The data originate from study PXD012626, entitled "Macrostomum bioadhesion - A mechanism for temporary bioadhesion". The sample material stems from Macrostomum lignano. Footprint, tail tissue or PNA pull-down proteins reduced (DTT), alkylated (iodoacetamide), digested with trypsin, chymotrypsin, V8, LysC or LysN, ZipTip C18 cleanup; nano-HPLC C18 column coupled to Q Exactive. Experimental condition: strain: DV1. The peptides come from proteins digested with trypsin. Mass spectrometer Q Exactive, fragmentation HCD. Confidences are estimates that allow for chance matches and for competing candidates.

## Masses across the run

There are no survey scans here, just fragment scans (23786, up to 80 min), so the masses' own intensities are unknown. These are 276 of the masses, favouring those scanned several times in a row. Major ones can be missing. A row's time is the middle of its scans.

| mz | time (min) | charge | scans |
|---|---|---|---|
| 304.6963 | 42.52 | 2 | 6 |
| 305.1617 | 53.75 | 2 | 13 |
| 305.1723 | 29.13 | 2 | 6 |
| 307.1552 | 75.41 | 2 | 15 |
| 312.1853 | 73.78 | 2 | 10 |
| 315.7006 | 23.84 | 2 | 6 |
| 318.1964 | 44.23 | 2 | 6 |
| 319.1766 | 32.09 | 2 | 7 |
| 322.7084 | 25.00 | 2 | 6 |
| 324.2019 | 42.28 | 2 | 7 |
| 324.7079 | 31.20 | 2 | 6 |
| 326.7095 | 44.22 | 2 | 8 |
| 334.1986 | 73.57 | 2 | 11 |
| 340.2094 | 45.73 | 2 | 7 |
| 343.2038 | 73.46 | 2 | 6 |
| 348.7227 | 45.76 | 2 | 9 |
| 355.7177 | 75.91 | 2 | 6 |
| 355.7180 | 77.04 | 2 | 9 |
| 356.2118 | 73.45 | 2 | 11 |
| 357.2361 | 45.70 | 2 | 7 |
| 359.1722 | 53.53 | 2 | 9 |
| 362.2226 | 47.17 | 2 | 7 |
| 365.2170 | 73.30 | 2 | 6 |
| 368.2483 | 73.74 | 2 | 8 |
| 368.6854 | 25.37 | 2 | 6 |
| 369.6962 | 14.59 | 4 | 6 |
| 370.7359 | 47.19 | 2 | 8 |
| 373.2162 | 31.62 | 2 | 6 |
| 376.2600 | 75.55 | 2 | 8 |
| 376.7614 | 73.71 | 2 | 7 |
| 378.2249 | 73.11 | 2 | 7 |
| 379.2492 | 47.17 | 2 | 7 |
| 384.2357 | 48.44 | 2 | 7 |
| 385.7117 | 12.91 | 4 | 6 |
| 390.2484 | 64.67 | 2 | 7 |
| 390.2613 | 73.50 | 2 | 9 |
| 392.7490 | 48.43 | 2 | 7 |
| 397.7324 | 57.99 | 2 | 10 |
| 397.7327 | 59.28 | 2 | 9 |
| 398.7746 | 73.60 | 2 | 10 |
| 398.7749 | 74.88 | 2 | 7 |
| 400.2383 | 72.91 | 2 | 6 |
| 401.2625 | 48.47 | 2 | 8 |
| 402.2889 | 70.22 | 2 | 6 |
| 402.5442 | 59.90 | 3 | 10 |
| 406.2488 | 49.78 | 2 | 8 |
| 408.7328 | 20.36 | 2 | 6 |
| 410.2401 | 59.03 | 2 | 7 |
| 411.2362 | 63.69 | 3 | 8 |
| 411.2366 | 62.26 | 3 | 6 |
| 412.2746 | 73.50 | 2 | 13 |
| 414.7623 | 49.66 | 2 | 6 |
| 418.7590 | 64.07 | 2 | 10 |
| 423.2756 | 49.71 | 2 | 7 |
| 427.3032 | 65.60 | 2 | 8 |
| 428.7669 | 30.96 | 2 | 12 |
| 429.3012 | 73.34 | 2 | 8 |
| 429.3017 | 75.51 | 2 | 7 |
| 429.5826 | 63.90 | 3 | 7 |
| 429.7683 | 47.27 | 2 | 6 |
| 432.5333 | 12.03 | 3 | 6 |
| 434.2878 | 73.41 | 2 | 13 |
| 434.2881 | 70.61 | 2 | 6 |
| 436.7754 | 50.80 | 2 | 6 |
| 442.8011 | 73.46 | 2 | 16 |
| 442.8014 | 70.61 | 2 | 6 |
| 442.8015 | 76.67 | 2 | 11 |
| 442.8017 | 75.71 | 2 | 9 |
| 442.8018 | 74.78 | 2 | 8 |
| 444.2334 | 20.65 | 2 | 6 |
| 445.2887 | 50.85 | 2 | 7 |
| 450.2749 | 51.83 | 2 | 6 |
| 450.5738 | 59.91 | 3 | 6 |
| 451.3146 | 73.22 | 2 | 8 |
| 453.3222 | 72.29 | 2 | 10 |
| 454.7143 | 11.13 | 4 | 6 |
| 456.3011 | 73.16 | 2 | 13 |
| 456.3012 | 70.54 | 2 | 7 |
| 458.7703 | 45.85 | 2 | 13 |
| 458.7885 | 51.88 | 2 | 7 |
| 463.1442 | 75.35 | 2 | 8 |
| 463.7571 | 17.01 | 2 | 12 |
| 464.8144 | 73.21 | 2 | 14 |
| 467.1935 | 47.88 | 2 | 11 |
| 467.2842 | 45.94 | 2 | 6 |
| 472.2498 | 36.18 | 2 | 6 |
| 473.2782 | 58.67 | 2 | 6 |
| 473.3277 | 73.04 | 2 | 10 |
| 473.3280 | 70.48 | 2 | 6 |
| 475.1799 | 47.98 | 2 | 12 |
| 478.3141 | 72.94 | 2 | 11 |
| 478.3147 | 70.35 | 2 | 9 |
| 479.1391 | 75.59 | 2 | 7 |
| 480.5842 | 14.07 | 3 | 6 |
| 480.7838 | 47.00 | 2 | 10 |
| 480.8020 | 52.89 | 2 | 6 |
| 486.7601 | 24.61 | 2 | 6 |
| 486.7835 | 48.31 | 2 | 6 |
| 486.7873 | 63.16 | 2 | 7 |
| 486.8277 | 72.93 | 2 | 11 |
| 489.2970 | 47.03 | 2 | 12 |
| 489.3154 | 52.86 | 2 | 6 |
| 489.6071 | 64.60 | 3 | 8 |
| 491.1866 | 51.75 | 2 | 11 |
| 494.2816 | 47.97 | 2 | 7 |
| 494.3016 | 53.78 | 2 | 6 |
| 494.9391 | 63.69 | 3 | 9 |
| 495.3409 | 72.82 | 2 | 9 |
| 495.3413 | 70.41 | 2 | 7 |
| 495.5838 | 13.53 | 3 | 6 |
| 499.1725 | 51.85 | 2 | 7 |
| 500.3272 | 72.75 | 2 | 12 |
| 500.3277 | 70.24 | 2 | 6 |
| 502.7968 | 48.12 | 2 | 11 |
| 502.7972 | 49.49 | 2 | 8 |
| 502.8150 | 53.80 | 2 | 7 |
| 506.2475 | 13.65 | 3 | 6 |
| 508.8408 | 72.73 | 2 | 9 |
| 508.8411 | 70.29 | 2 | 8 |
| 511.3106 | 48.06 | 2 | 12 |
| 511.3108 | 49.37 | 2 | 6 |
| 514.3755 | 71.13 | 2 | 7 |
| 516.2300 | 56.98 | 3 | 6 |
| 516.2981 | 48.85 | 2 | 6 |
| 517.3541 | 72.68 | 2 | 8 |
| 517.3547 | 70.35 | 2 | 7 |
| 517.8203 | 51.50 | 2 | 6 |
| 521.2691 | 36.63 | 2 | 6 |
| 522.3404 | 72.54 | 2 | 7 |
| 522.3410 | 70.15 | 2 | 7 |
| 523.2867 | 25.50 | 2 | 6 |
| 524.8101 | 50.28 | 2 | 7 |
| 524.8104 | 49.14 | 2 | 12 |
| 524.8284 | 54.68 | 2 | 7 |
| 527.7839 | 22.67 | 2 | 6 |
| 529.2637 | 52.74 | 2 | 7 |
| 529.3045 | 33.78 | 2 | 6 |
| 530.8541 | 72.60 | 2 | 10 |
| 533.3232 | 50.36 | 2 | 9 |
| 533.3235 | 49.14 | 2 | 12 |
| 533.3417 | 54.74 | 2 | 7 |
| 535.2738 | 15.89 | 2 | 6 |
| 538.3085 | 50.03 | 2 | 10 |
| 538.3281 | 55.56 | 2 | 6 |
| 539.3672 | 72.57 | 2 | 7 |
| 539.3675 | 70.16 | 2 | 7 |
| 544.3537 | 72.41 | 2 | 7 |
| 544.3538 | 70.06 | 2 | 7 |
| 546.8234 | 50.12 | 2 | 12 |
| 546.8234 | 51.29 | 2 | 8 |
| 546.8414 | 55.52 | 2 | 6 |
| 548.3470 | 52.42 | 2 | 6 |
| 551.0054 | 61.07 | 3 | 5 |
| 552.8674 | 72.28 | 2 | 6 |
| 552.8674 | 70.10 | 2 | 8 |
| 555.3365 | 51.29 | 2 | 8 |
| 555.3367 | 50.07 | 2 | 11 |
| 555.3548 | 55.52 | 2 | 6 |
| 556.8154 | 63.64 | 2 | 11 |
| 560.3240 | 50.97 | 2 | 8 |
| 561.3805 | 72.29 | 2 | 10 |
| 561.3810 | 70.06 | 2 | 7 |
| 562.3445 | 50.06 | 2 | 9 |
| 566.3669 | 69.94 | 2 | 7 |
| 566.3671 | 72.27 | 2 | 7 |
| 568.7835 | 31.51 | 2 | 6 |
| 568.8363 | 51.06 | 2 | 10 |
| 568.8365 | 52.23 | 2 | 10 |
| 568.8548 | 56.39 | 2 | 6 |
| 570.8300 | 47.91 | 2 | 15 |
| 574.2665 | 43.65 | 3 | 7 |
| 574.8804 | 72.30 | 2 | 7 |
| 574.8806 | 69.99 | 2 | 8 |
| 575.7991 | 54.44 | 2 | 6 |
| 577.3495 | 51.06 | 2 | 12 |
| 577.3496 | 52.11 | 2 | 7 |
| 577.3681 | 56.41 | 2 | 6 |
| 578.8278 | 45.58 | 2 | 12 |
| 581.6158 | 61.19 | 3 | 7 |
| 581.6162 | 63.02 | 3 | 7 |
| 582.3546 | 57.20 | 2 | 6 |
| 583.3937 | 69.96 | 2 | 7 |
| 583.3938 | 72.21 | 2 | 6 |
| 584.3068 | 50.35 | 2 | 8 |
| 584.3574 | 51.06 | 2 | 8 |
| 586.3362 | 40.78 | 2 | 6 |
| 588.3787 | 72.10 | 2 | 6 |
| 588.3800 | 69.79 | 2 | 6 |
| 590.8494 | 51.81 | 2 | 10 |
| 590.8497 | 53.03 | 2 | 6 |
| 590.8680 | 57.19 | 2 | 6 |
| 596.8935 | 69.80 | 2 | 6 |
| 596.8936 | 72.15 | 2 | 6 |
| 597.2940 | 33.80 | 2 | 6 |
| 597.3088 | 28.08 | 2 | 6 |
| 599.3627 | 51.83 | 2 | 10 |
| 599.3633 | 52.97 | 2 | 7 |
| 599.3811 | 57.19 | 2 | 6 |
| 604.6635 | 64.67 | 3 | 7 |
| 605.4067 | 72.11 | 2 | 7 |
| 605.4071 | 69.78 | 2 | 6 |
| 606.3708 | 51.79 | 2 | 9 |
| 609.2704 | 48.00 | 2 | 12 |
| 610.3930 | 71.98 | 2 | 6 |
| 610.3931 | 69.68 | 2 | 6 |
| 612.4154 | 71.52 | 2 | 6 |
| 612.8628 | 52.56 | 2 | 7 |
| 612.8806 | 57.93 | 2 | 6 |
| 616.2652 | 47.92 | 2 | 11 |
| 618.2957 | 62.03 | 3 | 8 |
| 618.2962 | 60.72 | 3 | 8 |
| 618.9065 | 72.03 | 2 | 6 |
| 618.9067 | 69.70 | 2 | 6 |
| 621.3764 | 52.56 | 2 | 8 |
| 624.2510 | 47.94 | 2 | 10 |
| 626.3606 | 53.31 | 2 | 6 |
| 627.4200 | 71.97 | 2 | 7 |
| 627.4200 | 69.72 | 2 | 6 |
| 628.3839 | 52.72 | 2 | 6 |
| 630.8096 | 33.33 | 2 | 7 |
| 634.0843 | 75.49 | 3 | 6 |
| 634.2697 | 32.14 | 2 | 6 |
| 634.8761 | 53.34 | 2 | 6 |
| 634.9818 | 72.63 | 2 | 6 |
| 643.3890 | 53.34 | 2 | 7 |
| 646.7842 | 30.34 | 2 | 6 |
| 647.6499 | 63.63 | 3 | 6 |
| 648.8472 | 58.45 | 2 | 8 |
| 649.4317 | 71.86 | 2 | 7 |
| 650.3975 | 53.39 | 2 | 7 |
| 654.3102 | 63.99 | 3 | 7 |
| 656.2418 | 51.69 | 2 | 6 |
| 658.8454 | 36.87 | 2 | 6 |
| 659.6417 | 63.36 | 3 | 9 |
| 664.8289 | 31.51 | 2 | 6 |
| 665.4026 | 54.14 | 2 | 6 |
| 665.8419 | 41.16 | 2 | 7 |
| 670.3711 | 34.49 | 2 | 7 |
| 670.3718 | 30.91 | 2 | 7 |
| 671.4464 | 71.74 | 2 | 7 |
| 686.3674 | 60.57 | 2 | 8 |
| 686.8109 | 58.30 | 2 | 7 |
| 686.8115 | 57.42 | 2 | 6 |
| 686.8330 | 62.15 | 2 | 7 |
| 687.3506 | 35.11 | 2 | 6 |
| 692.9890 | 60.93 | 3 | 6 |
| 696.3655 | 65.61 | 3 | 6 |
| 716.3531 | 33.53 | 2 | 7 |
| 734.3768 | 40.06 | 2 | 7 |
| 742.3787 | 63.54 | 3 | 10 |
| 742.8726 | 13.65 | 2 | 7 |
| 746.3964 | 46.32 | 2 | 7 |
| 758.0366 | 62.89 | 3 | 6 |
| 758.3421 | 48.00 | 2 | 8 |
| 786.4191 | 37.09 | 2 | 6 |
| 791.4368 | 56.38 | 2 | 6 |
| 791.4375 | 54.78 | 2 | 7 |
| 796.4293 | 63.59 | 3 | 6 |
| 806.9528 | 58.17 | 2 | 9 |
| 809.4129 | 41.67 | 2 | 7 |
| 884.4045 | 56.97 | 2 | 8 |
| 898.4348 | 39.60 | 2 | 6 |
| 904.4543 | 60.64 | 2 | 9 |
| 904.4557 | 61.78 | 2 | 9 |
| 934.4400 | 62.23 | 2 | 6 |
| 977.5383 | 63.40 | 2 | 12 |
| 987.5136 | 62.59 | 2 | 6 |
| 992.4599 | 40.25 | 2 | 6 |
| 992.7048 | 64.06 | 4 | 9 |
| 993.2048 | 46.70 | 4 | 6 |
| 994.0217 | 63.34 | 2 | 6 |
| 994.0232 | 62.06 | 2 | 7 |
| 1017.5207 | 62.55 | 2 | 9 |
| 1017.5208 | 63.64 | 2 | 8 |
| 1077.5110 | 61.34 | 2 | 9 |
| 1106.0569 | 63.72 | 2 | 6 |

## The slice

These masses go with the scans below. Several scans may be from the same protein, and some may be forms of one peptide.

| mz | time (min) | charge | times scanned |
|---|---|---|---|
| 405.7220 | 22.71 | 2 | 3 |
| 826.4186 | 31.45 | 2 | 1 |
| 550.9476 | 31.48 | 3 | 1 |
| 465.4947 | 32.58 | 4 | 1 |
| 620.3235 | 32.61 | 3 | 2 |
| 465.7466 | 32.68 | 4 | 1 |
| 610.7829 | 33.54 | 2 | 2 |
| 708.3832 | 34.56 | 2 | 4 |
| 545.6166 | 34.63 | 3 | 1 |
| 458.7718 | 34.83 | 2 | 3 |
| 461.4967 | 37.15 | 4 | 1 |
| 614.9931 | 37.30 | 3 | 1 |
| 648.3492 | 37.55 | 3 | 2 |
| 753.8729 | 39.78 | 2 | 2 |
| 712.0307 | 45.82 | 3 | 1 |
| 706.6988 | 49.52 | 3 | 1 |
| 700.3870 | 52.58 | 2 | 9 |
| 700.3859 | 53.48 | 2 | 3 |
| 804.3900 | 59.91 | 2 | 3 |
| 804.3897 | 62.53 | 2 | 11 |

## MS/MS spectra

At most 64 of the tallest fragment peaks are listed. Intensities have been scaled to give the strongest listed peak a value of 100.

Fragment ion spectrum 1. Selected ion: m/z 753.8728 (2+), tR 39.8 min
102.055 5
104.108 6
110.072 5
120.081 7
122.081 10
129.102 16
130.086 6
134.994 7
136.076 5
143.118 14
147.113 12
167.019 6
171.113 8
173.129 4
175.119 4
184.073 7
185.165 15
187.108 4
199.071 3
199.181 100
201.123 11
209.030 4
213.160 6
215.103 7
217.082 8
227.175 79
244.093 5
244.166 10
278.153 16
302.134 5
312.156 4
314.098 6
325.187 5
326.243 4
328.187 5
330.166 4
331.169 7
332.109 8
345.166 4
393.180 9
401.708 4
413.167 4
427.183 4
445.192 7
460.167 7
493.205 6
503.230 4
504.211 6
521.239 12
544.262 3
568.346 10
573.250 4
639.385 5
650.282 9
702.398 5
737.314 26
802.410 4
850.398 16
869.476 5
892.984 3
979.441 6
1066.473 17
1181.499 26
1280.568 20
Matches:
1. LLVDSELSEQDMK 0.99
Source protein: VWFD domain-containing protein (A0A1I8JE62)
Marked peaks: 102.055 (imm E), 129.102 (y1-H2O), 130.086 (y1-NH3), 147.113 (y1), 173.129 (internal-LS-CO), 185.165 (internal-LV-CO), 187.108 (internal-VD-CO), 199.071 (internal-SE-H2O), 199.181 (a2), 201.123 (internal-LS), 213.160 (internal-LV), 215.103 (internal-VD), 217.082 (internal-SE), 227.175 (b2), 244.093 (internal-QD), 278.153 (y2), 302.134 (internal-VDS), 312.156 (internal-SEL-H2O), 314.098 (internal-DSE-H2O), 326.243 (b3), 328.187 (internal-LVD), 330.166 (internal-SEL), 332.109 (internal-DSE), 393.180 (y3), 445.192 (internal-DSEL), 460.167 (internal-SEQD), 503.230 (y4-H2O), 504.211 (y4-NH3), 521.239 (y4), 650.282 (y5), 737.314 (y6), 850.398 (y7), 979.441 (y8), 1066.473 (y9), 1181.499 (y10), 1280.568 (y11)

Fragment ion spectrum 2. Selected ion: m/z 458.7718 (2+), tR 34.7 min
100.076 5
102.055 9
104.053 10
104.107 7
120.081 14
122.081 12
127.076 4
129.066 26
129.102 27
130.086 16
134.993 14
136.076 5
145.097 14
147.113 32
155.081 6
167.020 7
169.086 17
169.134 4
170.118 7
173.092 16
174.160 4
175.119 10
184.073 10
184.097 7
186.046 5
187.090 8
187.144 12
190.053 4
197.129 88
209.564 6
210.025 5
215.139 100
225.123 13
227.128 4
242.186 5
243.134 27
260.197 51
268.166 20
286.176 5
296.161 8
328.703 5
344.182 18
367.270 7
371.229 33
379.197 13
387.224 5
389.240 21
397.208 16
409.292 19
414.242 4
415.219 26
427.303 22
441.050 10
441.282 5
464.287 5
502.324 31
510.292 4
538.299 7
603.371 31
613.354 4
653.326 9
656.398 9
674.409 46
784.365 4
Matches:
1. EIATIEIK 0.99
Source protein: VWFD domain-containing protein (A0A1I8JE62)
Marked peaks: 102.055 (a1), 129.102 (y1-H2O), 130.086 (y1-NH3), 145.097 (internal-AT-CO), 147.113 (y1), 155.081 (internal-AT-H2O), 173.092 (internal-AT), 215.139 (a2), 225.123 (b2-H2O), 242.186 (y2-H2O), 243.134 (b2), 260.197 (y2), 286.176 (a3), 296.161 (b3-H2O), 328.703 (y6-H2O 2+), 344.182 (internal-TIE), 371.229 (y3-H2O), 387.224 (a4), 389.240 (y3), 397.208 (b4-H2O), 415.219 (b4), 502.324 (y4), 510.292 (b5-H2O), 603.371 (y5), 656.398 (y6-H2O), 674.409 (y6)

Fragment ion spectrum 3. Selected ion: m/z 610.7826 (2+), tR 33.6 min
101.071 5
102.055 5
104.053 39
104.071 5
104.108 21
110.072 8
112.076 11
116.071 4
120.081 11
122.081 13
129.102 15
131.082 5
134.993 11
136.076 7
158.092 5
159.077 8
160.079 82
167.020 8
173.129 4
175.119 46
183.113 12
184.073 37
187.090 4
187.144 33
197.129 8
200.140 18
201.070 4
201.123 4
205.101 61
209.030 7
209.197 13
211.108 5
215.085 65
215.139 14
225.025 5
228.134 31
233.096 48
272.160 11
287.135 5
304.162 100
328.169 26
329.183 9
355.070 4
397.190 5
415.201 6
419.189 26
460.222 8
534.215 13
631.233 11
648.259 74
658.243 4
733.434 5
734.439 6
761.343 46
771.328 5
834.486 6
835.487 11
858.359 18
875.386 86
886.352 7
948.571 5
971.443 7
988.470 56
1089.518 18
Matches:
1. MTLNINDDER 0.99
Source protein: VWFD domain-containing protein (A0A1I8JE62)
Marked peaks: 102.055 (imm E), 104.053 (imm M), 158.092 (y1-NH3), 175.119 (y1), 187.144 (internal-TL-CO), 197.129 (internal-TL-H2O), 200.140 (internal-LN-CO), 205.101 (a2), 215.085 (b2-H2O), 215.139 (internal-TL), 228.134 (internal-LN), 233.096 (b2), 287.135 (y2-NH3), 304.162 (y2), 328.169 (b3-H2O), 329.183 (internal-TLN), 419.189 (y3), 460.222 (b4), 534.215 (y4), 631.233 (y5-NH3), 648.259 (y5), 761.343 (y6), 858.359 (y7-NH3), 875.386 (y7), 971.443 (y8-NH3), 988.470 (y8), 1089.518 (y9)

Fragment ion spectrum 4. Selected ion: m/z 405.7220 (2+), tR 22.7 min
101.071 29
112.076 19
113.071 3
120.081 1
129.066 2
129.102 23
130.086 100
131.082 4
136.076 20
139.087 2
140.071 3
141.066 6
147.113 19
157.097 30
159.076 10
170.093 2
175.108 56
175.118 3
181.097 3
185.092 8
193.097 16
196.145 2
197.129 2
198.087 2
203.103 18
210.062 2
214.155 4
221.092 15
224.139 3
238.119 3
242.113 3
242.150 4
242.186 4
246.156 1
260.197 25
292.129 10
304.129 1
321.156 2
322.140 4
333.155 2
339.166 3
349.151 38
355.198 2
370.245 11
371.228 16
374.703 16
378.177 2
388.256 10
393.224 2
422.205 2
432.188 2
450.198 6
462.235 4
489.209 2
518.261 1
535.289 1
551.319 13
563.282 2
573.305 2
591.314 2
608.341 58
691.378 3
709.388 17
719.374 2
Matches:
1. TTGYQLK 0.99
Source protein: VWFD domain-containing protein (A0A1I8JE62)
Marked peaks: 101.071 (imm Q), 129.102 (y1-H2O), 130.086 (y1-NH3), 131.082 (internal-TG-CO), 136.076 (imm Y), 141.066 (internal-TG-H2O), 147.113 (y1), 159.076 (internal-TG), 175.108 (a2), 185.092 (b2-H2O), 193.097 (internal-GY-CO), 203.103 (b2), 214.155 (internal-QL-CO), 221.092 (internal-GY), 242.113 (b3-H2O), 242.150 (internal-QL), 242.186 (y2-H2O), 260.197 (y2), 292.129 (internal-YQ), 304.129 (internal-TGY-H2O), 322.140 (internal-TGY), 349.151 (internal-GYQ), 355.198 (y6 2+), 370.245 (y3-H2O), 371.228 (y3-NH3), 388.256 (y3), 450.198 (internal-TGYQ), 462.235 (internal-GYQL), 551.319 (y4), 591.314 (y5-NH3), 608.341 (y5), 691.378 (y6-H2O), 709.388 (y6)

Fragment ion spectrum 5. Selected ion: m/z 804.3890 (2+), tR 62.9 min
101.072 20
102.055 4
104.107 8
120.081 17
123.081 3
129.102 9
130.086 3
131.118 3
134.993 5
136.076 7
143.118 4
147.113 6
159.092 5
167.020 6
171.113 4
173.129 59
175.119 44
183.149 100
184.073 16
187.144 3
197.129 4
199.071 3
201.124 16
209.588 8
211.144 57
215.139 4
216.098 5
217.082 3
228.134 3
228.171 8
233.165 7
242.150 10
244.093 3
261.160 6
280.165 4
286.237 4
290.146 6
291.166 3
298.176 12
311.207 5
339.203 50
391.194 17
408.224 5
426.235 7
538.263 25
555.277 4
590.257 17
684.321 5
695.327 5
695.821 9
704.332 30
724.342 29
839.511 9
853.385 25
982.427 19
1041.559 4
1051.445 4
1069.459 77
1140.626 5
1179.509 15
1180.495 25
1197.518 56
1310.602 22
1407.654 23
Matches:
1. SLPLQSEEWFTDR 0.99
Source protein: VWFD domain-containing protein (A0A1I8JE62)
Marked peaks: 101.072 (imm Q), 102.055 (imm E), 120.081 (imm F), 159.092 (imm W), 173.129 (a2), 175.119 (y1), 183.149 (internal-LP-CO), 199.071 (internal-SE-H2O), 201.124 (b2), 211.144 (internal-LP), 216.098 (internal-QS), 217.082 (internal-SE), 242.150 (internal-LQ), 280.165 (b3-H2O), 290.146 (y2), 298.176 (b3), 339.203 (internal-PLQ), 391.194 (y3), 426.235 (internal-PLQS), 538.263 (y4), 555.277 (internal-PLQSE), 590.257 (y9-H2O 2+), 684.321 (internal-PLQSEE), 695.327 (y11-H2O 2+), 695.821 (y11-NH3 2+), 704.332 (y11 2+), 724.342 (y5), 853.385 (y6), 982.427 (y7), 1051.445 (y8-H2O), 1069.459 (y8), 1179.509 (y9-H2O), 1180.495 (y9-NH3), 1197.518 (y9), 1310.602 (y10), 1407.654 (y11)

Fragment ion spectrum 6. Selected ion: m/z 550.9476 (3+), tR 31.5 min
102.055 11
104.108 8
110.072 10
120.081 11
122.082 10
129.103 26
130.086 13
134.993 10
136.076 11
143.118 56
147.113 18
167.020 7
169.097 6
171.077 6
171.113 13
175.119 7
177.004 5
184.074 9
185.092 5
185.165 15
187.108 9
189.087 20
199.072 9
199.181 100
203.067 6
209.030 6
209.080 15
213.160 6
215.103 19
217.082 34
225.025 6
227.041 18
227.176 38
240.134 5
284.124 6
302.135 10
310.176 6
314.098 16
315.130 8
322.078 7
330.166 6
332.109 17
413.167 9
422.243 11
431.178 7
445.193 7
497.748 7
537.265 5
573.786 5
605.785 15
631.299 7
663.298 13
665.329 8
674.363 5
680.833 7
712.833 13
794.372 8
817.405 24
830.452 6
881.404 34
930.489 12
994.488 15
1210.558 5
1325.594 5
Compared with scan 1, this peptide measures about 144.09 Da heavier. Shared peaks include scan 1's b2 and y1. Shifted by that mass: that scan's y2 to 422.243 (y3 here), y3 to 537.265 (y4 here), y4 to 665.329 (y5 here), y5 to 794.372 (y6 here), y6 to 881.404 (y7 here).
Matches:
1. LLVDSELSEQDM[Oxidation]KK 0.99
Source protein: VWFD domain-containing protein (A0A1I8JE62)
Marked peaks: 102.055 (imm E), 129.103 (y1-H2O), 130.086 (y1-NH3), 147.113 (y1), 199.181 (a2), 227.176 (b2), 284.124 (internal-VDS-H2O), 302.135 (internal-VDS), 314.098 (internal-DSE-H2O), 330.166 (internal-SEL), 332.109 (internal-DSE), 422.243 (y3), 431.178 (internal-VDSE), 445.193 (internal-DSEL), 497.748 (y8 2+), 537.265 (y4), 573.786 (y10-CH4SO 2+), 605.785 (y10 2+), 631.299 (y11-CH4SO 2+), 663.298 (y11 2+), 665.329 (y5), 680.833 (y12-CH4SO 2+), 712.833 (y12 2+), 794.372 (y6), 817.405 (y7-CH4SO), 881.404 (y7), 930.489 (y8-CH4SO), 994.488 (y8), 1210.558 (y10), 1325.594 (y11)

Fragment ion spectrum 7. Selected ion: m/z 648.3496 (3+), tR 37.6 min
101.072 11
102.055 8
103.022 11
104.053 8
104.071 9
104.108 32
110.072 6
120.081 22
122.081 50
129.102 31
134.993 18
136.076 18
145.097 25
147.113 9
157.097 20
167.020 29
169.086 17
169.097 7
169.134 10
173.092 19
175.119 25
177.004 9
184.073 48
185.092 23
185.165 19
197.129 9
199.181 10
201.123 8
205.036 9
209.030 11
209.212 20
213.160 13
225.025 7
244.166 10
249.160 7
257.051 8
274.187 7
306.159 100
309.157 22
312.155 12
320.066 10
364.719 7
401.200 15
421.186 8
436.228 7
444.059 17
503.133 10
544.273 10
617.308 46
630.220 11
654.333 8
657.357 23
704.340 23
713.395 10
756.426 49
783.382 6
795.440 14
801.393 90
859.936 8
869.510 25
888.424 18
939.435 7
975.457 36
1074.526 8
Matches:
1. TAENKIVIVSSPSPVDMR 0.99
Source protein: VWFD domain-containing protein (A0A1I8JE62)
Marked peaks: 102.055 (imm E), 104.053 (imm M), 145.097 (a2), 157.097 (internal-SP-CO), 169.134 (internal-PV-CO), 173.092 (b2), 175.119 (y1), 185.092 (internal-SP), 185.165 (internal-IV-CO), 197.129 (internal-PV), 213.160 (internal-IV), 306.159 (y2), 309.157 (y5 2+), 312.155 (internal-PVD), 401.200 (y7 2+), 421.186 (y3), 544.273 (b5), 617.308 (y5), 657.357 (b6), 704.340 (y6), 756.426 (b7), 783.382 (y7-H2O), 801.393 (y7), 869.510 (b8), 888.424 (y8), 975.457 (y9), 1074.526 (y10)

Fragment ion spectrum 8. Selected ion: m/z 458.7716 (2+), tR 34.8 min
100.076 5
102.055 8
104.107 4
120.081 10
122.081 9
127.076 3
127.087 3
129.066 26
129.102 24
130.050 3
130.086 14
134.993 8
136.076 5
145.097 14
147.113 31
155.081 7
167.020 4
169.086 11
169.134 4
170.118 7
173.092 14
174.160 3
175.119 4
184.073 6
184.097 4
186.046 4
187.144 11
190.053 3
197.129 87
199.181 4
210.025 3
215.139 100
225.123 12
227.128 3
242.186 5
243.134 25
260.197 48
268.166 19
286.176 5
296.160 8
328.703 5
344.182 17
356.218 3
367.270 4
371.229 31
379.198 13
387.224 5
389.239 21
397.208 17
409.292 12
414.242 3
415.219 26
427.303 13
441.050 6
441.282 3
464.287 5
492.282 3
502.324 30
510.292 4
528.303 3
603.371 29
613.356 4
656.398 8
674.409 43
The same precursor as scan 2 and at about the same time. Recurring here: that scan's b2, b4, y1, y2, y3, y4, y5 and y6.
Matches:
1. EIATIEIK 0.99
Source protein: VWFD domain-containing protein (A0A1I8JE62)
Marked peaks: 102.055 (a1), 129.102 (y1-H2O), 130.086 (y1-NH3), 145.097 (internal-AT-CO), 147.113 (y1), 155.081 (internal-AT-H2O), 173.092 (internal-AT), 215.139 (a2), 225.123 (b2-H2O), 242.186 (y2-H2O), 243.134 (b2), 260.197 (y2), 286.176 (a3), 296.160 (b3-H2O), 328.703 (y6-H2O 2+), 344.182 (internal-TIE), 356.218 (internal-IEI), 371.229 (y3-H2O), 387.224 (a4), 389.239 (y3), 397.208 (b4-H2O), 415.219 (b4), 502.324 (y4), 510.292 (b5-H2O), 528.303 (b5), 603.371 (y5), 656.398 (y6-H2O), 674.409 (y6)

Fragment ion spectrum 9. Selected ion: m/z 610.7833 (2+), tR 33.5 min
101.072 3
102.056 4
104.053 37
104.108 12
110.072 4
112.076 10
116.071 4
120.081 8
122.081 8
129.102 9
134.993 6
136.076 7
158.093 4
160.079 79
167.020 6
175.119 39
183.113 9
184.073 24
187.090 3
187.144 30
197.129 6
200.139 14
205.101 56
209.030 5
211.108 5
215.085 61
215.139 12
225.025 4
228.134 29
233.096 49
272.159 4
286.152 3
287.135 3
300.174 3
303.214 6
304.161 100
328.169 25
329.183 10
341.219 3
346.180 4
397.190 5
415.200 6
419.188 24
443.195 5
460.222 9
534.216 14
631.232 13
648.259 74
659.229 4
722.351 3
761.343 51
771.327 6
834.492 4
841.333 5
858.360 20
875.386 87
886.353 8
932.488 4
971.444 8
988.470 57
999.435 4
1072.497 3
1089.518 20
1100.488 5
Same precursor as scan 3 and at about the same time. Recurring here: that scan's y2, y3, y4, y5, y6, y7, y8 and y9.
Matches:
1. MTLNINDDER 0.99
Source protein: VWFD domain-containing protein (A0A1I8JE62)
Marked peaks: 102.056 (imm E), 104.053 (imm M), 158.093 (y1-NH3), 175.119 (y1), 187.144 (internal-TL-CO), 197.129 (internal-TL-H2O), 200.139 (internal-LN-CO), 205.101 (a2), 215.085 (b2-H2O), 215.139 (internal-TL), 228.134 (internal-LN), 233.096 (b2), 286.152 (y2-H2O), 287.135 (y2-NH3), 304.161 (y2), 328.169 (b3-H2O), 329.183 (internal-TLN), 341.219 (internal-LNI), 346.180 (b3), 419.188 (y3), 443.195 (b4-NH3), 460.222 (b4), 534.216 (y4), 631.232 (y5-NH3), 648.259 (y5), 761.343 (y6), 858.360 (y7-NH3), 875.386 (y7), 971.444 (y8-NH3), 988.470 (y8), 1072.497 (y9-NH3), 1089.518 (y9)

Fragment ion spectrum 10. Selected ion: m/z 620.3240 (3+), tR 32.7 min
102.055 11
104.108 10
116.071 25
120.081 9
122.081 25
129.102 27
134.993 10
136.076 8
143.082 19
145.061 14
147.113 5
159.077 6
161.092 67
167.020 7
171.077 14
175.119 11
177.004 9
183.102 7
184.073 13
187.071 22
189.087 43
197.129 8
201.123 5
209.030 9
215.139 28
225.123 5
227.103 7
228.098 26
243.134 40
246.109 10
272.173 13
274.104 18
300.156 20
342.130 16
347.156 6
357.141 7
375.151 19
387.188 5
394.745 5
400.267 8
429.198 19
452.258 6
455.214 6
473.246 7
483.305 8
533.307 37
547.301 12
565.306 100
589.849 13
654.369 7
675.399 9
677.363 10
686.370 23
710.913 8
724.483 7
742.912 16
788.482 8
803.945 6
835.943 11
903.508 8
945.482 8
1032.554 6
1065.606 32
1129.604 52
Matches:
1. TSGEIELPEDLKM[Oxidation]KPR 0.99
Source protein: VWFD domain-containing protein (A0A1I8JE62)
Marked peaks: 102.055 (imm E), 145.061 (internal-SG), 159.077 (internal-GE-CO), 161.092 (a2), 171.077 (b2-H2O), 175.119 (y1), 187.071 (internal-GE), 189.087 (b2), 215.139 (internal-EI-CO), 225.123 (internal-EI-H2O), 227.103 (internal-PE), 228.098 (b3-H2O), 243.134 (internal-EI), 246.109 (b3), 272.173 (y2), 274.104 (internal-SGE), 300.156 (internal-GEI), 342.130 (internal-PED), 347.156 (a4), 357.141 (b4-H2O), 375.151 (b4), 387.188 (internal-SGEI), 394.745 (y6 2+), 400.267 (y3), 429.198 (internal-GEIE), 452.258 (y7 2+), 455.214 (internal-LPED), 483.305 (y4-CH4SO), 533.307 (y9-CH4SO 2+), 547.301 (y4), 565.306 (y9 2+), 654.369 (y11-CH4SO 2+), 675.399 (y5), 677.363 (y11-H2O 2+), 686.370 (y11 2+), 710.913 (y12-CH4SO 2+), 724.483 (y6-CH4SO), 742.912 (y12 2+), 788.482 (y6), 803.945 (y14-CH4SO 2+), 835.943 (y14 2+), 903.508 (y7), 1032.554 (y8), 1065.606 (y9-CH4SO), 1129.604 (y9)

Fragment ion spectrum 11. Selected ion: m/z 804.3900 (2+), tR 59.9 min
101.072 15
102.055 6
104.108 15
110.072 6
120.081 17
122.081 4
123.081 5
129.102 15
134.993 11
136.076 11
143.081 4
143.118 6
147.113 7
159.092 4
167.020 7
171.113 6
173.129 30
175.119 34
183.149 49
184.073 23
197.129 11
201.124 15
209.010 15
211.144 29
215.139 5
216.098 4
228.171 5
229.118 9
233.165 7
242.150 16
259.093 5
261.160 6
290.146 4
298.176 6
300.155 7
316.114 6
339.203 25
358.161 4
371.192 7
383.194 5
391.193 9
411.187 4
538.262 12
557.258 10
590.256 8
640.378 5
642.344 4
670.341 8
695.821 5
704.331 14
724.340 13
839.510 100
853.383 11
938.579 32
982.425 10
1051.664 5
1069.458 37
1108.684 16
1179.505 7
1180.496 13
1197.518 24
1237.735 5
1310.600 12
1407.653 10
Same precursor as scan 5, but 3 min earlier. The peaks in common include that scan's y5, y6, y7, y8, y9, y10, y11 and y11 2+.
Matches:
1. SLPLQSEEWFTDR 0.99
Source protein: VWFD domain-containing protein (A0A1I8JE62)
Marked peaks: 101.072 (imm Q), 102.055 (imm E), 120.081 (imm F), 159.092 (imm W), 173.129 (a2), 175.119 (y1), 201.124 (b2), 290.146 (y2), 298.176 (b3), 339.203 (internal-PLQ), 391.193 (y3), 538.262 (y4), 590.256 (y9-H2O 2+), 695.821 (y11-NH3 2+), 704.331 (y11 2+), 724.340 (y5), 853.383 (y6), 982.425 (y7), 1069.458 (y8), 1179.505 (y9-H2O), 1180.496 (y9-NH3), 1197.518 (y9), 1310.600 (y10), 1407.653 (y11)

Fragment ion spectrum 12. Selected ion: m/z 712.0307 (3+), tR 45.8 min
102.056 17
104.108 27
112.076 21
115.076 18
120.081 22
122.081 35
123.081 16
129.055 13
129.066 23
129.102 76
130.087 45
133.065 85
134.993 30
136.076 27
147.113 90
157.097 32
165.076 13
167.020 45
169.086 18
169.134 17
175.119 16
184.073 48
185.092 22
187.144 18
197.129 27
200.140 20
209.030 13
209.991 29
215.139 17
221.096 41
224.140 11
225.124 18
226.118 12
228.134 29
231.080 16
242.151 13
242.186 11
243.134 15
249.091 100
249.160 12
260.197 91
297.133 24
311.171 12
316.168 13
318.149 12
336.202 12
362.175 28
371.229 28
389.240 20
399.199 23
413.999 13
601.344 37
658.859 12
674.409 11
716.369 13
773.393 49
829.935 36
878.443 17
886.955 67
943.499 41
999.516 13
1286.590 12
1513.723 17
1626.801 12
Against scan 2, the neutral mass is about 1217.54 Da heavier. The peaks in common include that scan's y1, y2, y3 and y6.
Matches:
1. M[Oxidation]TLNINDDEREIATIEIK 0.99
Source protein: VWFD domain-containing protein (A0A1I8JE62)
Marked peaks: 102.056 (imm E), 129.102 (y1-H2O), 130.087 (y1-NH3), 147.113 (y1), 185.092 (b2-CH4SO), 187.144 (internal-TL-CO), 197.129 (internal-TL-H2O), 200.140 (internal-LN-CO), 215.139 (internal-TL), 221.096 (a2), 225.124 (internal-EI-H2O), 228.134 (internal-LN), 231.080 (b2-H2O), 242.186 (y2-H2O), 243.134 (internal-EI), 249.091 (b2), 260.197 (y2), 362.175 (b3), 371.229 (y3-H2O), 389.240 (y3), 601.344 (y10 2+), 658.859 (y11 2+), 674.409 (y6), 716.369 (y12 2+), 773.393 (y13 2+), 829.935 (y14 2+), 878.443 (y15-NH3 2+), 886.955 (y15 2+), 943.499 (y16 2+)

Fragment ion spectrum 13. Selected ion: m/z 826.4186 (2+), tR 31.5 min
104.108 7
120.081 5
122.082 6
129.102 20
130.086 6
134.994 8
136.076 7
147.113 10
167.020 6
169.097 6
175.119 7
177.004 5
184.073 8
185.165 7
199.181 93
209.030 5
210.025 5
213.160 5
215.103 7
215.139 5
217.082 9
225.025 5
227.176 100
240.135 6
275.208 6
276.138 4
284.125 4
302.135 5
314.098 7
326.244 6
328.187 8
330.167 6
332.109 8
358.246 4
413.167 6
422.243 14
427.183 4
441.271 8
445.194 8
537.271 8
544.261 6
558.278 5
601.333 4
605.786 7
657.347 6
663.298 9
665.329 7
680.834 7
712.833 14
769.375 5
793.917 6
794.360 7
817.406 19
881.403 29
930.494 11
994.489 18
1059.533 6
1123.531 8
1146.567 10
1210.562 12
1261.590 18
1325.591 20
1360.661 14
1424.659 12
Matches:
1. LLVDSELSEQDM[Oxidation]KK with an M+1 precursor 0.99
Source protein: VWFD domain-containing protein (A0A1I8JE62)
Marked peaks: 129.102 (y1-H2O), 130.086 (y1-NH3), 147.113 (y1), 185.165 (internal-LV-CO), 199.181 (a2), 213.160 (internal-LV), 215.103 (internal-VD), 217.082 (internal-SE), 227.176 (b2), 275.208 (y2), 276.138 (internal-M[Oxidation]K), 284.125 (internal-VDS-H2O), 302.135 (internal-VDS), 314.098 (internal-DSE-H2O), 326.244 (b3), 328.187 (internal-LVD), 330.167 (internal-SEL), 332.109 (internal-DSE), 358.246 (y3-CH4SO), 422.243 (y3), 441.271 (b4), 445.194 (internal-DSEL), 537.271 (y4), 601.333 (y5-CH4SO), 605.786 (y10 2+), 657.347 (b6), 663.298 (y11 2+), 665.329 (y5), 680.834 (y12-CH4SO 2+), 712.833 (y12 2+), 769.375 (y13 2+), 793.917 (parent-CH4SO 2+), 817.406 (parent-NH3 2+), 881.403 (y7), 930.494 (y8-CH4SO), 994.489 (y8), 1059.533 (y9-CH4SO), 1123.531 (y9), 1146.567 (y10-CH4SO), 1210.562 (y10), 1261.590 (y11-CH4SO), 1325.591 (y11), 1360.661 (y12-CH4SO), 1424.659 (y12)

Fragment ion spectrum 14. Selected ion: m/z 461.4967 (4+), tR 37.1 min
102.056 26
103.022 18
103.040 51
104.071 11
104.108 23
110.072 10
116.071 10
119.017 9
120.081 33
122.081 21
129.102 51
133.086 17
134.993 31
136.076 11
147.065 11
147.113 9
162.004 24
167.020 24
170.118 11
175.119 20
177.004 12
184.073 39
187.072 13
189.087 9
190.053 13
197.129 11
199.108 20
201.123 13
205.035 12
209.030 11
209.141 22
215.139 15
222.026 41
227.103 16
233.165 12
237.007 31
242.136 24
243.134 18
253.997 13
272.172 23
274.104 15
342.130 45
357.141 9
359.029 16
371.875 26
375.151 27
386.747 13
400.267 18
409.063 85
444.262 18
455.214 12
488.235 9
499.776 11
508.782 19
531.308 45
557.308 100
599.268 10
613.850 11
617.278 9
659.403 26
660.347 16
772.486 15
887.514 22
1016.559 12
Compared with scan 10, this peptide measures about 15.99 Da lighter. The peaks in common include scan 10's b2, b4, y1, y2 and y3. Moved by the same mass, divided by the ion's charge: that scan's y4 to 531.308, y5 to 659.403, y6 to 772.486, y6 2+ to 386.747, y7 to 887.514.
Matches:
1. TSGEIELPEDLKMKPR 0.99
Source protein: VWFD domain-containing protein (A0A1I8JE62)
Marked peaks: 102.056 (imm E), 175.119 (y1), 189.087 (b2), 272.172 (y2), 274.104 (internal-SGE), 342.130 (internal-PED), 357.141 (b4-H2O), 371.875 (y9 3+), 375.151 (b4), 386.747 (y6 2+), 400.267 (y3), 444.262 (y7 2+), 455.214 (internal-LPED), 488.235 (b5), 499.776 (y8-H2O 2+), 508.782 (y8 2+), 531.308 (y4), 557.308 (y9 2+), 599.268 (b6-H2O), 613.850 (y10 2+), 617.278 (b6), 659.403 (y5), 772.486 (y6), 887.514 (y7), 1016.559 (y8)

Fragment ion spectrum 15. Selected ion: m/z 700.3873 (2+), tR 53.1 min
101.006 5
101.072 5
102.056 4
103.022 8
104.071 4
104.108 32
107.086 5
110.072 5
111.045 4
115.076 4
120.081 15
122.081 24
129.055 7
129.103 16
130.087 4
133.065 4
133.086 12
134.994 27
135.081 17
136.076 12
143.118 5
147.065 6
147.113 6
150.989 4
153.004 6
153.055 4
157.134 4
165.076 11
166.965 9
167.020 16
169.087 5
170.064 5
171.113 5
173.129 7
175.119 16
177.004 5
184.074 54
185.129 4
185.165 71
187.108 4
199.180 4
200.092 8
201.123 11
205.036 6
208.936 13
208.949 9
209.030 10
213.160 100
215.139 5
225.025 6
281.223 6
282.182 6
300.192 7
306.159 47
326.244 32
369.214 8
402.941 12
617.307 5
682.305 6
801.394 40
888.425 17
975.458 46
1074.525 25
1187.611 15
Relative to scan 7, this peptide measures about 543.27 Da lighter. Recurring here: that scan's y1, y2, y5, y7, y8, y9 and y10. Moved by the same mass: that scan's b7 to 213.160 (b2 here), b8 to 326.244 (b3 here).
Matches:
1. IVIVSSPSPVDMR 0.99
Source protein: VWFD domain-containing protein (A0A1I8JE62)
Marked peaks: 175.119 (y1), 185.165 (a2), 187.108 (internal-VS), 213.160 (b2), 282.182 (internal-IVS-H2O), 300.192 (internal-IVS), 306.159 (y2), 326.244 (b3), 617.307 (y5), 801.394 (y7), 888.425 (y8), 975.458 (y9), 1074.525 (y10), 1187.611 (y11)

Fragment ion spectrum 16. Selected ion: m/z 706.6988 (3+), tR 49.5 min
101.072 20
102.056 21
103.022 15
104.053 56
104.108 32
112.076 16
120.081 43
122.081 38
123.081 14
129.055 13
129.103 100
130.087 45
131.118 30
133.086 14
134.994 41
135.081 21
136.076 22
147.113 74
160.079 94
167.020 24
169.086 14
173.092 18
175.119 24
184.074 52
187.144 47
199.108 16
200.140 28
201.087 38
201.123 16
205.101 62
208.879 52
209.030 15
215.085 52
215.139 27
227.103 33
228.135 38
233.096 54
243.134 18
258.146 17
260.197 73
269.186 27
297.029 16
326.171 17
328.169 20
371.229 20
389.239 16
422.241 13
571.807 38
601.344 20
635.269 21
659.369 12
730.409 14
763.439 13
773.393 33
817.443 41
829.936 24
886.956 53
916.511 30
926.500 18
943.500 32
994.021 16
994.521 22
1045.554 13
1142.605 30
Against scan 12, this peptide measures about 16.00 Da lighter. Recurring here: scan 12's y1, y2, y3, y10 2+, y13 2+, y14 2+, y15 2+ and y16 2+. Moved by the same mass: scan 12's b2 to 233.096.
Matches:
1. MTLNINDDEREIATIEIK 0.99
Source protein: VWFD domain-containing protein (A0A1I8JE62)
Marked peaks: 102.056 (imm E), 104.053 (imm M), 129.103 (y1-H2O), 130.087 (y1-NH3), 147.113 (y1), 205.101 (a2), 215.085 (b2-H2O), 233.096 (b2), 260.197 (y2), 328.169 (b3-H2O), 371.229 (y3-H2O), 389.239 (y3), 601.344 (y10 2+), 773.393 (y13 2+), 829.936 (y14 2+), 886.956 (y15 2+), 943.500 (y16 2+), 994.021 (y17 2+), 994.521 (y17 2+ iso1)
Likely interfering peptide: AEAPEVSAILEER [z=2] - 175.119 (y1), 201.087 (b2), 659.369 (y5), 730.409 (y6), 817.443 (y7), 916.511 (y8), 1045.554 (y9), 1142.605 (y10)

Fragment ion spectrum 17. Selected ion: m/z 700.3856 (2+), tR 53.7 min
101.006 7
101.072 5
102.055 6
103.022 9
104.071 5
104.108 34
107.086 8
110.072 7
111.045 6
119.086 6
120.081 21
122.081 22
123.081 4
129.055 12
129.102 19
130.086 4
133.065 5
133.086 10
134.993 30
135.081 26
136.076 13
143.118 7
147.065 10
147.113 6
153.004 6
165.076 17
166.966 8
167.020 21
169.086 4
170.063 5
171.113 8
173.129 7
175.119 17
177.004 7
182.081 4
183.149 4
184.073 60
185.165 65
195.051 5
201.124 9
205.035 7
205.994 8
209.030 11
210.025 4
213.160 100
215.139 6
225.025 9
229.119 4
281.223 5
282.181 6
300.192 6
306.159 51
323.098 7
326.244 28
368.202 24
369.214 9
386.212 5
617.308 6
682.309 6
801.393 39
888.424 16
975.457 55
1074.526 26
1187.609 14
Same precursor as scan 15. Shared peaks include scan 15's y1, y2, y5, y7, y8, y9, y10 and y11.
Matches:
1. IVIVSSPSPVDMR 0.99
Source protein: VWFD domain-containing protein (A0A1I8JE62)
Marked peaks: 175.119 (y1), 185.165 (a2), 213.160 (b2), 282.181 (internal-IVS-H2O), 300.192 (internal-IVS), 306.159 (y2), 326.244 (b3), 617.308 (y5), 801.393 (y7), 888.424 (y8), 975.457 (y9), 1074.526 (y10), 1187.609 (y11)

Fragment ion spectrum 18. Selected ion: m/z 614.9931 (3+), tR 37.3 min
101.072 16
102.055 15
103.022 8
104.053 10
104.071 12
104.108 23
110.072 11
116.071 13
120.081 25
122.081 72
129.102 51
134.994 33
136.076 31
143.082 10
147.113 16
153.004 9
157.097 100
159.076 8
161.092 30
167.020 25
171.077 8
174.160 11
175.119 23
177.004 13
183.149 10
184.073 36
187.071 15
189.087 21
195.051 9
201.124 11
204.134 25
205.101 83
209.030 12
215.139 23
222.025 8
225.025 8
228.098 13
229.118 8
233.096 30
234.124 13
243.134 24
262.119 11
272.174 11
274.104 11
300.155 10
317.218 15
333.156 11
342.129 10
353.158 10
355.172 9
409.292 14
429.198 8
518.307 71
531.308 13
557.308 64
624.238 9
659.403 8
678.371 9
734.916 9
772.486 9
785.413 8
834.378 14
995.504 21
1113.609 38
Same neutral mass as scan 14, in a different charge state and at about the same time. Recurring here: scan 14's b2, y1, y2, y4, y5, y6 and y9 2+.
Matches:
1. TSGEIELPEDLKMKPR 0.99
Source protein: VWFD domain-containing protein (A0A1I8JE62)
Marked peaks: 102.055 (imm E), 104.053 (imm M), 161.092 (a2), 171.077 (b2-H2O), 175.119 (y1), 189.087 (b2), 228.098 (b3-H2O), 272.174 (y2), 274.104 (internal-SGE), 300.155 (internal-GEI), 342.129 (internal-PED), 429.198 (internal-GEIE), 531.308 (y4), 557.308 (y9 2+), 659.403 (y5), 678.371 (y11 2+), 734.916 (y12 2+), 772.486 (y6), 1113.609 (y9)

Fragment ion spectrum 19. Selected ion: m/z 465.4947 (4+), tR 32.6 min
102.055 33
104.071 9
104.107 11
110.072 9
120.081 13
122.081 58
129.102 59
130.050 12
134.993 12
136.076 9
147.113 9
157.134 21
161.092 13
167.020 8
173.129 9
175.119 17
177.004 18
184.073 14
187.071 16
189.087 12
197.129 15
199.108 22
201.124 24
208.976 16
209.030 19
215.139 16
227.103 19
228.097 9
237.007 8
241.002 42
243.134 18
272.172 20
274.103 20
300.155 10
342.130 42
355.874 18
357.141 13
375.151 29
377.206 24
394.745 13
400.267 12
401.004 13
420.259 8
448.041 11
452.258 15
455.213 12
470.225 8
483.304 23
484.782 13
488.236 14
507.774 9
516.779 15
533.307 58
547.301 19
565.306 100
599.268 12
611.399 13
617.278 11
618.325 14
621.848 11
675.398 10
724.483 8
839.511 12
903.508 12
Same neutral mass as scan 10, at another charge and at about the same time. The peaks in common include that scan's y2, y3, y4, y5, y6 2+, y7, y7 2+ and y9 2+.
Matches:
1. TSGEIELPEDLKM[Oxidation]KPR 0.99
Source protein: VWFD domain-containing protein (A0A1I8JE62)
Marked peaks: 102.055 (imm E), 161.092 (a2), 175.119 (y1), 189.087 (b2), 228.097 (b3-H2O), 272.172 (y2), 274.103 (internal-SGE), 300.155 (internal-GEI), 342.130 (internal-PED), 357.141 (b4-H2O), 375.151 (b4), 377.206 (y9 3+), 394.745 (y6 2+), 400.267 (y3), 420.259 (y7-CH4SO 2+), 452.258 (y7 2+), 455.213 (internal-LPED), 470.225 (b5-H2O), 483.304 (y4-CH4SO), 484.782 (y8-CH4SO 2+), 488.236 (b5), 507.774 (y8-H2O 2+), 516.779 (y8 2+), 533.307 (y9-CH4SO 2+), 547.301 (y4), 565.306 (y9 2+), 599.268 (b6-H2O), 611.399 (y5-CH4SO), 617.278 (b6), 621.848 (y10 2+), 675.398 (y5), 724.483 (y6-CH4SO), 839.511 (y7-CH4SO), 903.508 (y7)

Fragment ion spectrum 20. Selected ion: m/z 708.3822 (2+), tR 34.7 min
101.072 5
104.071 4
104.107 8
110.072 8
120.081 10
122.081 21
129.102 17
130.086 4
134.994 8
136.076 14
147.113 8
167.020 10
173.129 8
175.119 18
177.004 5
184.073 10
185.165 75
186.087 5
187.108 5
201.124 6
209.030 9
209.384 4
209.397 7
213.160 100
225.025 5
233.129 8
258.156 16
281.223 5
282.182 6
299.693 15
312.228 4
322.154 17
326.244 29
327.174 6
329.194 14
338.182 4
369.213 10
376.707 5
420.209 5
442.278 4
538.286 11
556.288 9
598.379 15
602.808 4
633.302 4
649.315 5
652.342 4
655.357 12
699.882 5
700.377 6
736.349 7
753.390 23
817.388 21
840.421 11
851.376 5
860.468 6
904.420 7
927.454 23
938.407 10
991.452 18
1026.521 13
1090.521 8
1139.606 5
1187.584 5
Against scan 15, this peptide measures about 15.99 Da heavier. The peaks in common include that scan's b2, b3 and y1. Shifted by that mass: scan 15's y2 to 322.154, y5 to 633.302, y7 to 817.388, y8 to 904.420, y9 to 991.452.
Matches:
1. IVIVSSPSPVDM[Oxidation]R 0.99
Source protein: VWFD domain-containing protein (A0A1I8JE62)
Marked peaks: 175.119 (y1), 185.165 (a2), 213.160 (b2), 258.156 (y2-CH4SO), 312.228 (internal-VIV), 322.154 (y2), 326.244 (b3), 633.302 (y5), 753.390 (y7-CH4SO), 817.388 (y7), 840.421 (y8-CH4SO), 904.420 (y8), 927.454 (y9-CH4SO), 991.452 (y9), 1026.521 (y10-CH4SO), 1090.521 (y10), 1139.606 (y11-CH4SO)

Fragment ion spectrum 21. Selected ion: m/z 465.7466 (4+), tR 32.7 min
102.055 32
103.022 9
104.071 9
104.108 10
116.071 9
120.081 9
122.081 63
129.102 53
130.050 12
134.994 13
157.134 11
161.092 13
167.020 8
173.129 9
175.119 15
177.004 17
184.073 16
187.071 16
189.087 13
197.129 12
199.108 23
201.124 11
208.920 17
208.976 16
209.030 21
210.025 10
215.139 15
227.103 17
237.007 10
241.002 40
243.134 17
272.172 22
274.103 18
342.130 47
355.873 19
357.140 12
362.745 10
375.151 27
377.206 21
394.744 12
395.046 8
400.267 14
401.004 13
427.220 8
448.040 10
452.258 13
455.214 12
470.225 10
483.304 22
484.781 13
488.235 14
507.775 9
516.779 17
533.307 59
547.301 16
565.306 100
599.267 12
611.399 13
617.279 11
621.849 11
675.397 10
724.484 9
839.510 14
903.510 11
Matches:
1. TSGEIELPEDLKM[Oxidation]KPR with an M+1 precursor 0.99
Source protein: VWFD domain-containing protein (A0A1I8JE62)
Marked peaks: 102.055 (imm E), 161.092 (a2), 175.119 (y1), 189.087 (b2), 272.172 (y2), 274.103 (internal-SGE), 342.130 (internal-PED), 357.140 (b4-H2O), 362.745 (y6-CH4SO 2+), 375.151 (b4), 377.206 (y9 3+), 394.744 (y6 2+), 400.267 (y3), 452.258 (y7 2+), 455.214 (internal-LPED), 470.225 (b5-H2O), 483.304 (y4-CH4SO), 484.781 (y8-CH4SO 2+), 488.235 (b5), 507.775 (y8-H2O 2+), 516.779 (y8 2+), 533.307 (y9-CH4SO 2+), 547.301 (y4), 565.306 (y9 2+), 599.267 (b6-H2O), 611.399 (y5-CH4SO), 617.279 (b6), 621.849 (y10 2+), 675.397 (y5), 724.484 (y6-CH4SO), 839.510 (y7-CH4SO), 903.510 (y7)

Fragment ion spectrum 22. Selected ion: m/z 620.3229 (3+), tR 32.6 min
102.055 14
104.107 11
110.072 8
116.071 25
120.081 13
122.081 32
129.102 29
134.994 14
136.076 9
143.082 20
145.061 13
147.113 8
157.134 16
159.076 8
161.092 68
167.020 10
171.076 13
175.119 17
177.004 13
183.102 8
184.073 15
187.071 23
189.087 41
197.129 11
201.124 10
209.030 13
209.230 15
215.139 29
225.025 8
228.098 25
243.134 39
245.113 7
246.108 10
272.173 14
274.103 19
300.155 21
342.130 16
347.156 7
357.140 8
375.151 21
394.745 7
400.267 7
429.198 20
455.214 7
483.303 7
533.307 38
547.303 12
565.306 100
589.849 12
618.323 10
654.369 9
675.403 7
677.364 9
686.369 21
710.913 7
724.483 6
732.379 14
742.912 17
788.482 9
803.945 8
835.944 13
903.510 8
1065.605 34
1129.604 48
The same neutral mass as scan 19, in a different charge state and at about the same time. Shared peaks include that scan's y1, y2, y3, y4, y5, y6 2+, y7 and y9 2+.
Matches:
1. TSGEIELPEDLKM[Oxidation]KPR 0.99
Source protein: VWFD domain-containing protein (A0A1I8JE62)
Marked peaks: 102.055 (imm E), 145.061 (internal-SG), 159.076 (internal-GE-CO), 161.092 (a2), 171.076 (b2-H2O), 175.119 (y1), 187.071 (internal-GE), 189.087 (b2), 215.139 (internal-EI-CO), 228.098 (b3-H2O), 243.134 (internal-EI), 246.108 (b3), 272.173 (y2), 274.103 (internal-SGE), 300.155 (internal-GEI), 342.130 (internal-PED), 347.156 (a4), 357.140 (b4-H2O), 375.151 (b4), 394.745 (y6 2+), 400.267 (y3), 429.198 (internal-GEIE), 455.214 (internal-LPED), 483.303 (y4-CH4SO), 533.307 (y9-CH4SO 2+), 547.303 (y4), 565.306 (y9 2+), 654.369 (y11-CH4SO 2+), 675.403 (y5), 677.364 (y11-H2O 2+), 686.369 (y11 2+), 710.913 (y12-CH4SO 2+), 724.483 (y6-CH4SO), 742.912 (y12 2+), 788.482 (y6), 803.945 (y14-CH4SO 2+), 835.944 (y14 2+), 903.510 (y7), 1065.605 (y9-CH4SO), 1129.604 (y9)

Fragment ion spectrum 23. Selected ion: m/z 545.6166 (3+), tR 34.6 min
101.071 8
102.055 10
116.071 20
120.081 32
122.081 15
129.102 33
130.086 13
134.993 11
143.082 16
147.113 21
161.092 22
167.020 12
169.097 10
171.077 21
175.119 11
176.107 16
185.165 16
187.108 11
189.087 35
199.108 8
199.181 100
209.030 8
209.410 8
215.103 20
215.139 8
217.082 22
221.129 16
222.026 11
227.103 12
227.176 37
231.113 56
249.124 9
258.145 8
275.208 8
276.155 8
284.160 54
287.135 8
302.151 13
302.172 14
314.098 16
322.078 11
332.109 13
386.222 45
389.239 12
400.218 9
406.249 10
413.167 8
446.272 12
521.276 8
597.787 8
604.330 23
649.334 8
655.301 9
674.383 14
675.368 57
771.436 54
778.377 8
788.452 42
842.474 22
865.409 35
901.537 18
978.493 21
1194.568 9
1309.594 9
Compared with scan 6, this peptide measures about 15.99 Da lighter. Recurring here: that scan's b2 and y1. Moved by the same mass: scan 6's y3 to 406.249, y4 to 521.276, y5 to 649.334, y6 to 778.377, y7 to 865.409.
Matches:
1. LLVDSELSEQDMKK 0.99
Source protein: VWFD domain-containing protein (A0A1I8JE62)
Marked peaks: 101.071 (imm Q), 102.055 (imm E), 129.102 (y1-H2O), 130.086 (y1-NH3), 147.113 (y1), 199.181 (a2), 227.176 (b2), 275.208 (y2), 314.098 (internal-DSE-H2O), 332.109 (internal-DSE), 406.249 (y3), 521.276 (y4), 597.787 (y10 2+), 649.334 (y5), 655.301 (y11 2+), 778.377 (y6), 865.409 (y7), 978.493 (y8), 1194.568 (y10), 1309.594 (y11)
Likely interfering peptide: FTAPEVTAVR [z=2] - 175.119 (y1), 249.124 (b2), 446.272 (y4), 674.383 (y6), 771.436 (y7), 842.474 (y8)

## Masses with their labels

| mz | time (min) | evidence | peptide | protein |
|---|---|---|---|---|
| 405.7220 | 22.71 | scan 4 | TTGYQLK | VWFD domain-containing protein (A0A1I8JE62) |
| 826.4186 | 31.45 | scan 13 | LLVDSELSEQDM[Oxidation]KK with an M+1 precursor | VWFD domain-containing protein (A0A1I8JE62) |
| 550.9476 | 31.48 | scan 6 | LLVDSELSEQDM[Oxidation]KK | VWFD domain-containing protein (A0A1I8JE62) |
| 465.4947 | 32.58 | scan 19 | TSGEIELPEDLKM[Oxidation]KPR | VWFD domain-containing protein (A0A1I8JE62) |
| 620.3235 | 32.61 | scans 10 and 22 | TSGEIELPEDLKM[Oxidation]KPR | VWFD domain-containing protein (A0A1I8JE62) |
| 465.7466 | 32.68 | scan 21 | TSGEIELPEDLKM[Oxidation]KPR with an M+1 precursor | VWFD domain-containing protein (A0A1I8JE62) |
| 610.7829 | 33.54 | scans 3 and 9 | MTLNINDDER | VWFD domain-containing protein (A0A1I8JE62) |
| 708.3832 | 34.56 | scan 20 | IVIVSSPSPVDM[Oxidation]R | VWFD domain-containing protein (A0A1I8JE62) |
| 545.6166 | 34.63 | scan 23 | LLVDSELSEQDMKK | VWFD domain-containing protein (A0A1I8JE62) |
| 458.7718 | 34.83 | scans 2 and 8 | EIATIEIK | VWFD domain-containing protein (A0A1I8JE62) |
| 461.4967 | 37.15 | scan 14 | TSGEIELPEDLKMKPR | VWFD domain-containing protein (A0A1I8JE62) |
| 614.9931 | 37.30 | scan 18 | TSGEIELPEDLKMKPR | VWFD domain-containing protein (A0A1I8JE62) |
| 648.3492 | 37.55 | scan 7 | TAENKIVIVSSPSPVDMR | VWFD domain-containing protein (A0A1I8JE62) |
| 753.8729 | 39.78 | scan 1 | LLVDSELSEQDMK | VWFD domain-containing protein (A0A1I8JE62) |
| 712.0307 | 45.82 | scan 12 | M[Oxidation]TLNINDDEREIATIEIK | VWFD domain-containing protein (A0A1I8JE62) |
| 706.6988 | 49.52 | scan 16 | MTLNINDDEREIATIEIK | VWFD domain-containing protein (A0A1I8JE62) |
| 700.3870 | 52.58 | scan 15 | IVIVSSPSPVDMR | VWFD domain-containing protein (A0A1I8JE62) |
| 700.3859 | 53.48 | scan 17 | IVIVSSPSPVDMR | VWFD domain-containing protein (A0A1I8JE62) |
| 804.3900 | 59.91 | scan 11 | SLPLQSEEWFTDR | VWFD domain-containing protein (A0A1I8JE62) |
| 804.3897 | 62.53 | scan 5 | SLPLQSEEWFTDR | VWFD domain-containing protein (A0A1I8JE62) |

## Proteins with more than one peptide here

- Scans 1, 2, 3, 4, 5, 6, 7, 8, 9, 10, 11, 12, 13, 14, 15, 16, 17, 18, 19, 20, 21, 22 and 23: 10 peptides of VWFD domain-containing protein (A0A1I8JE62). These scans cover residues 1202-1237, 1241-1258, 1268-1281 and 1368-1385 of its 2081 residues.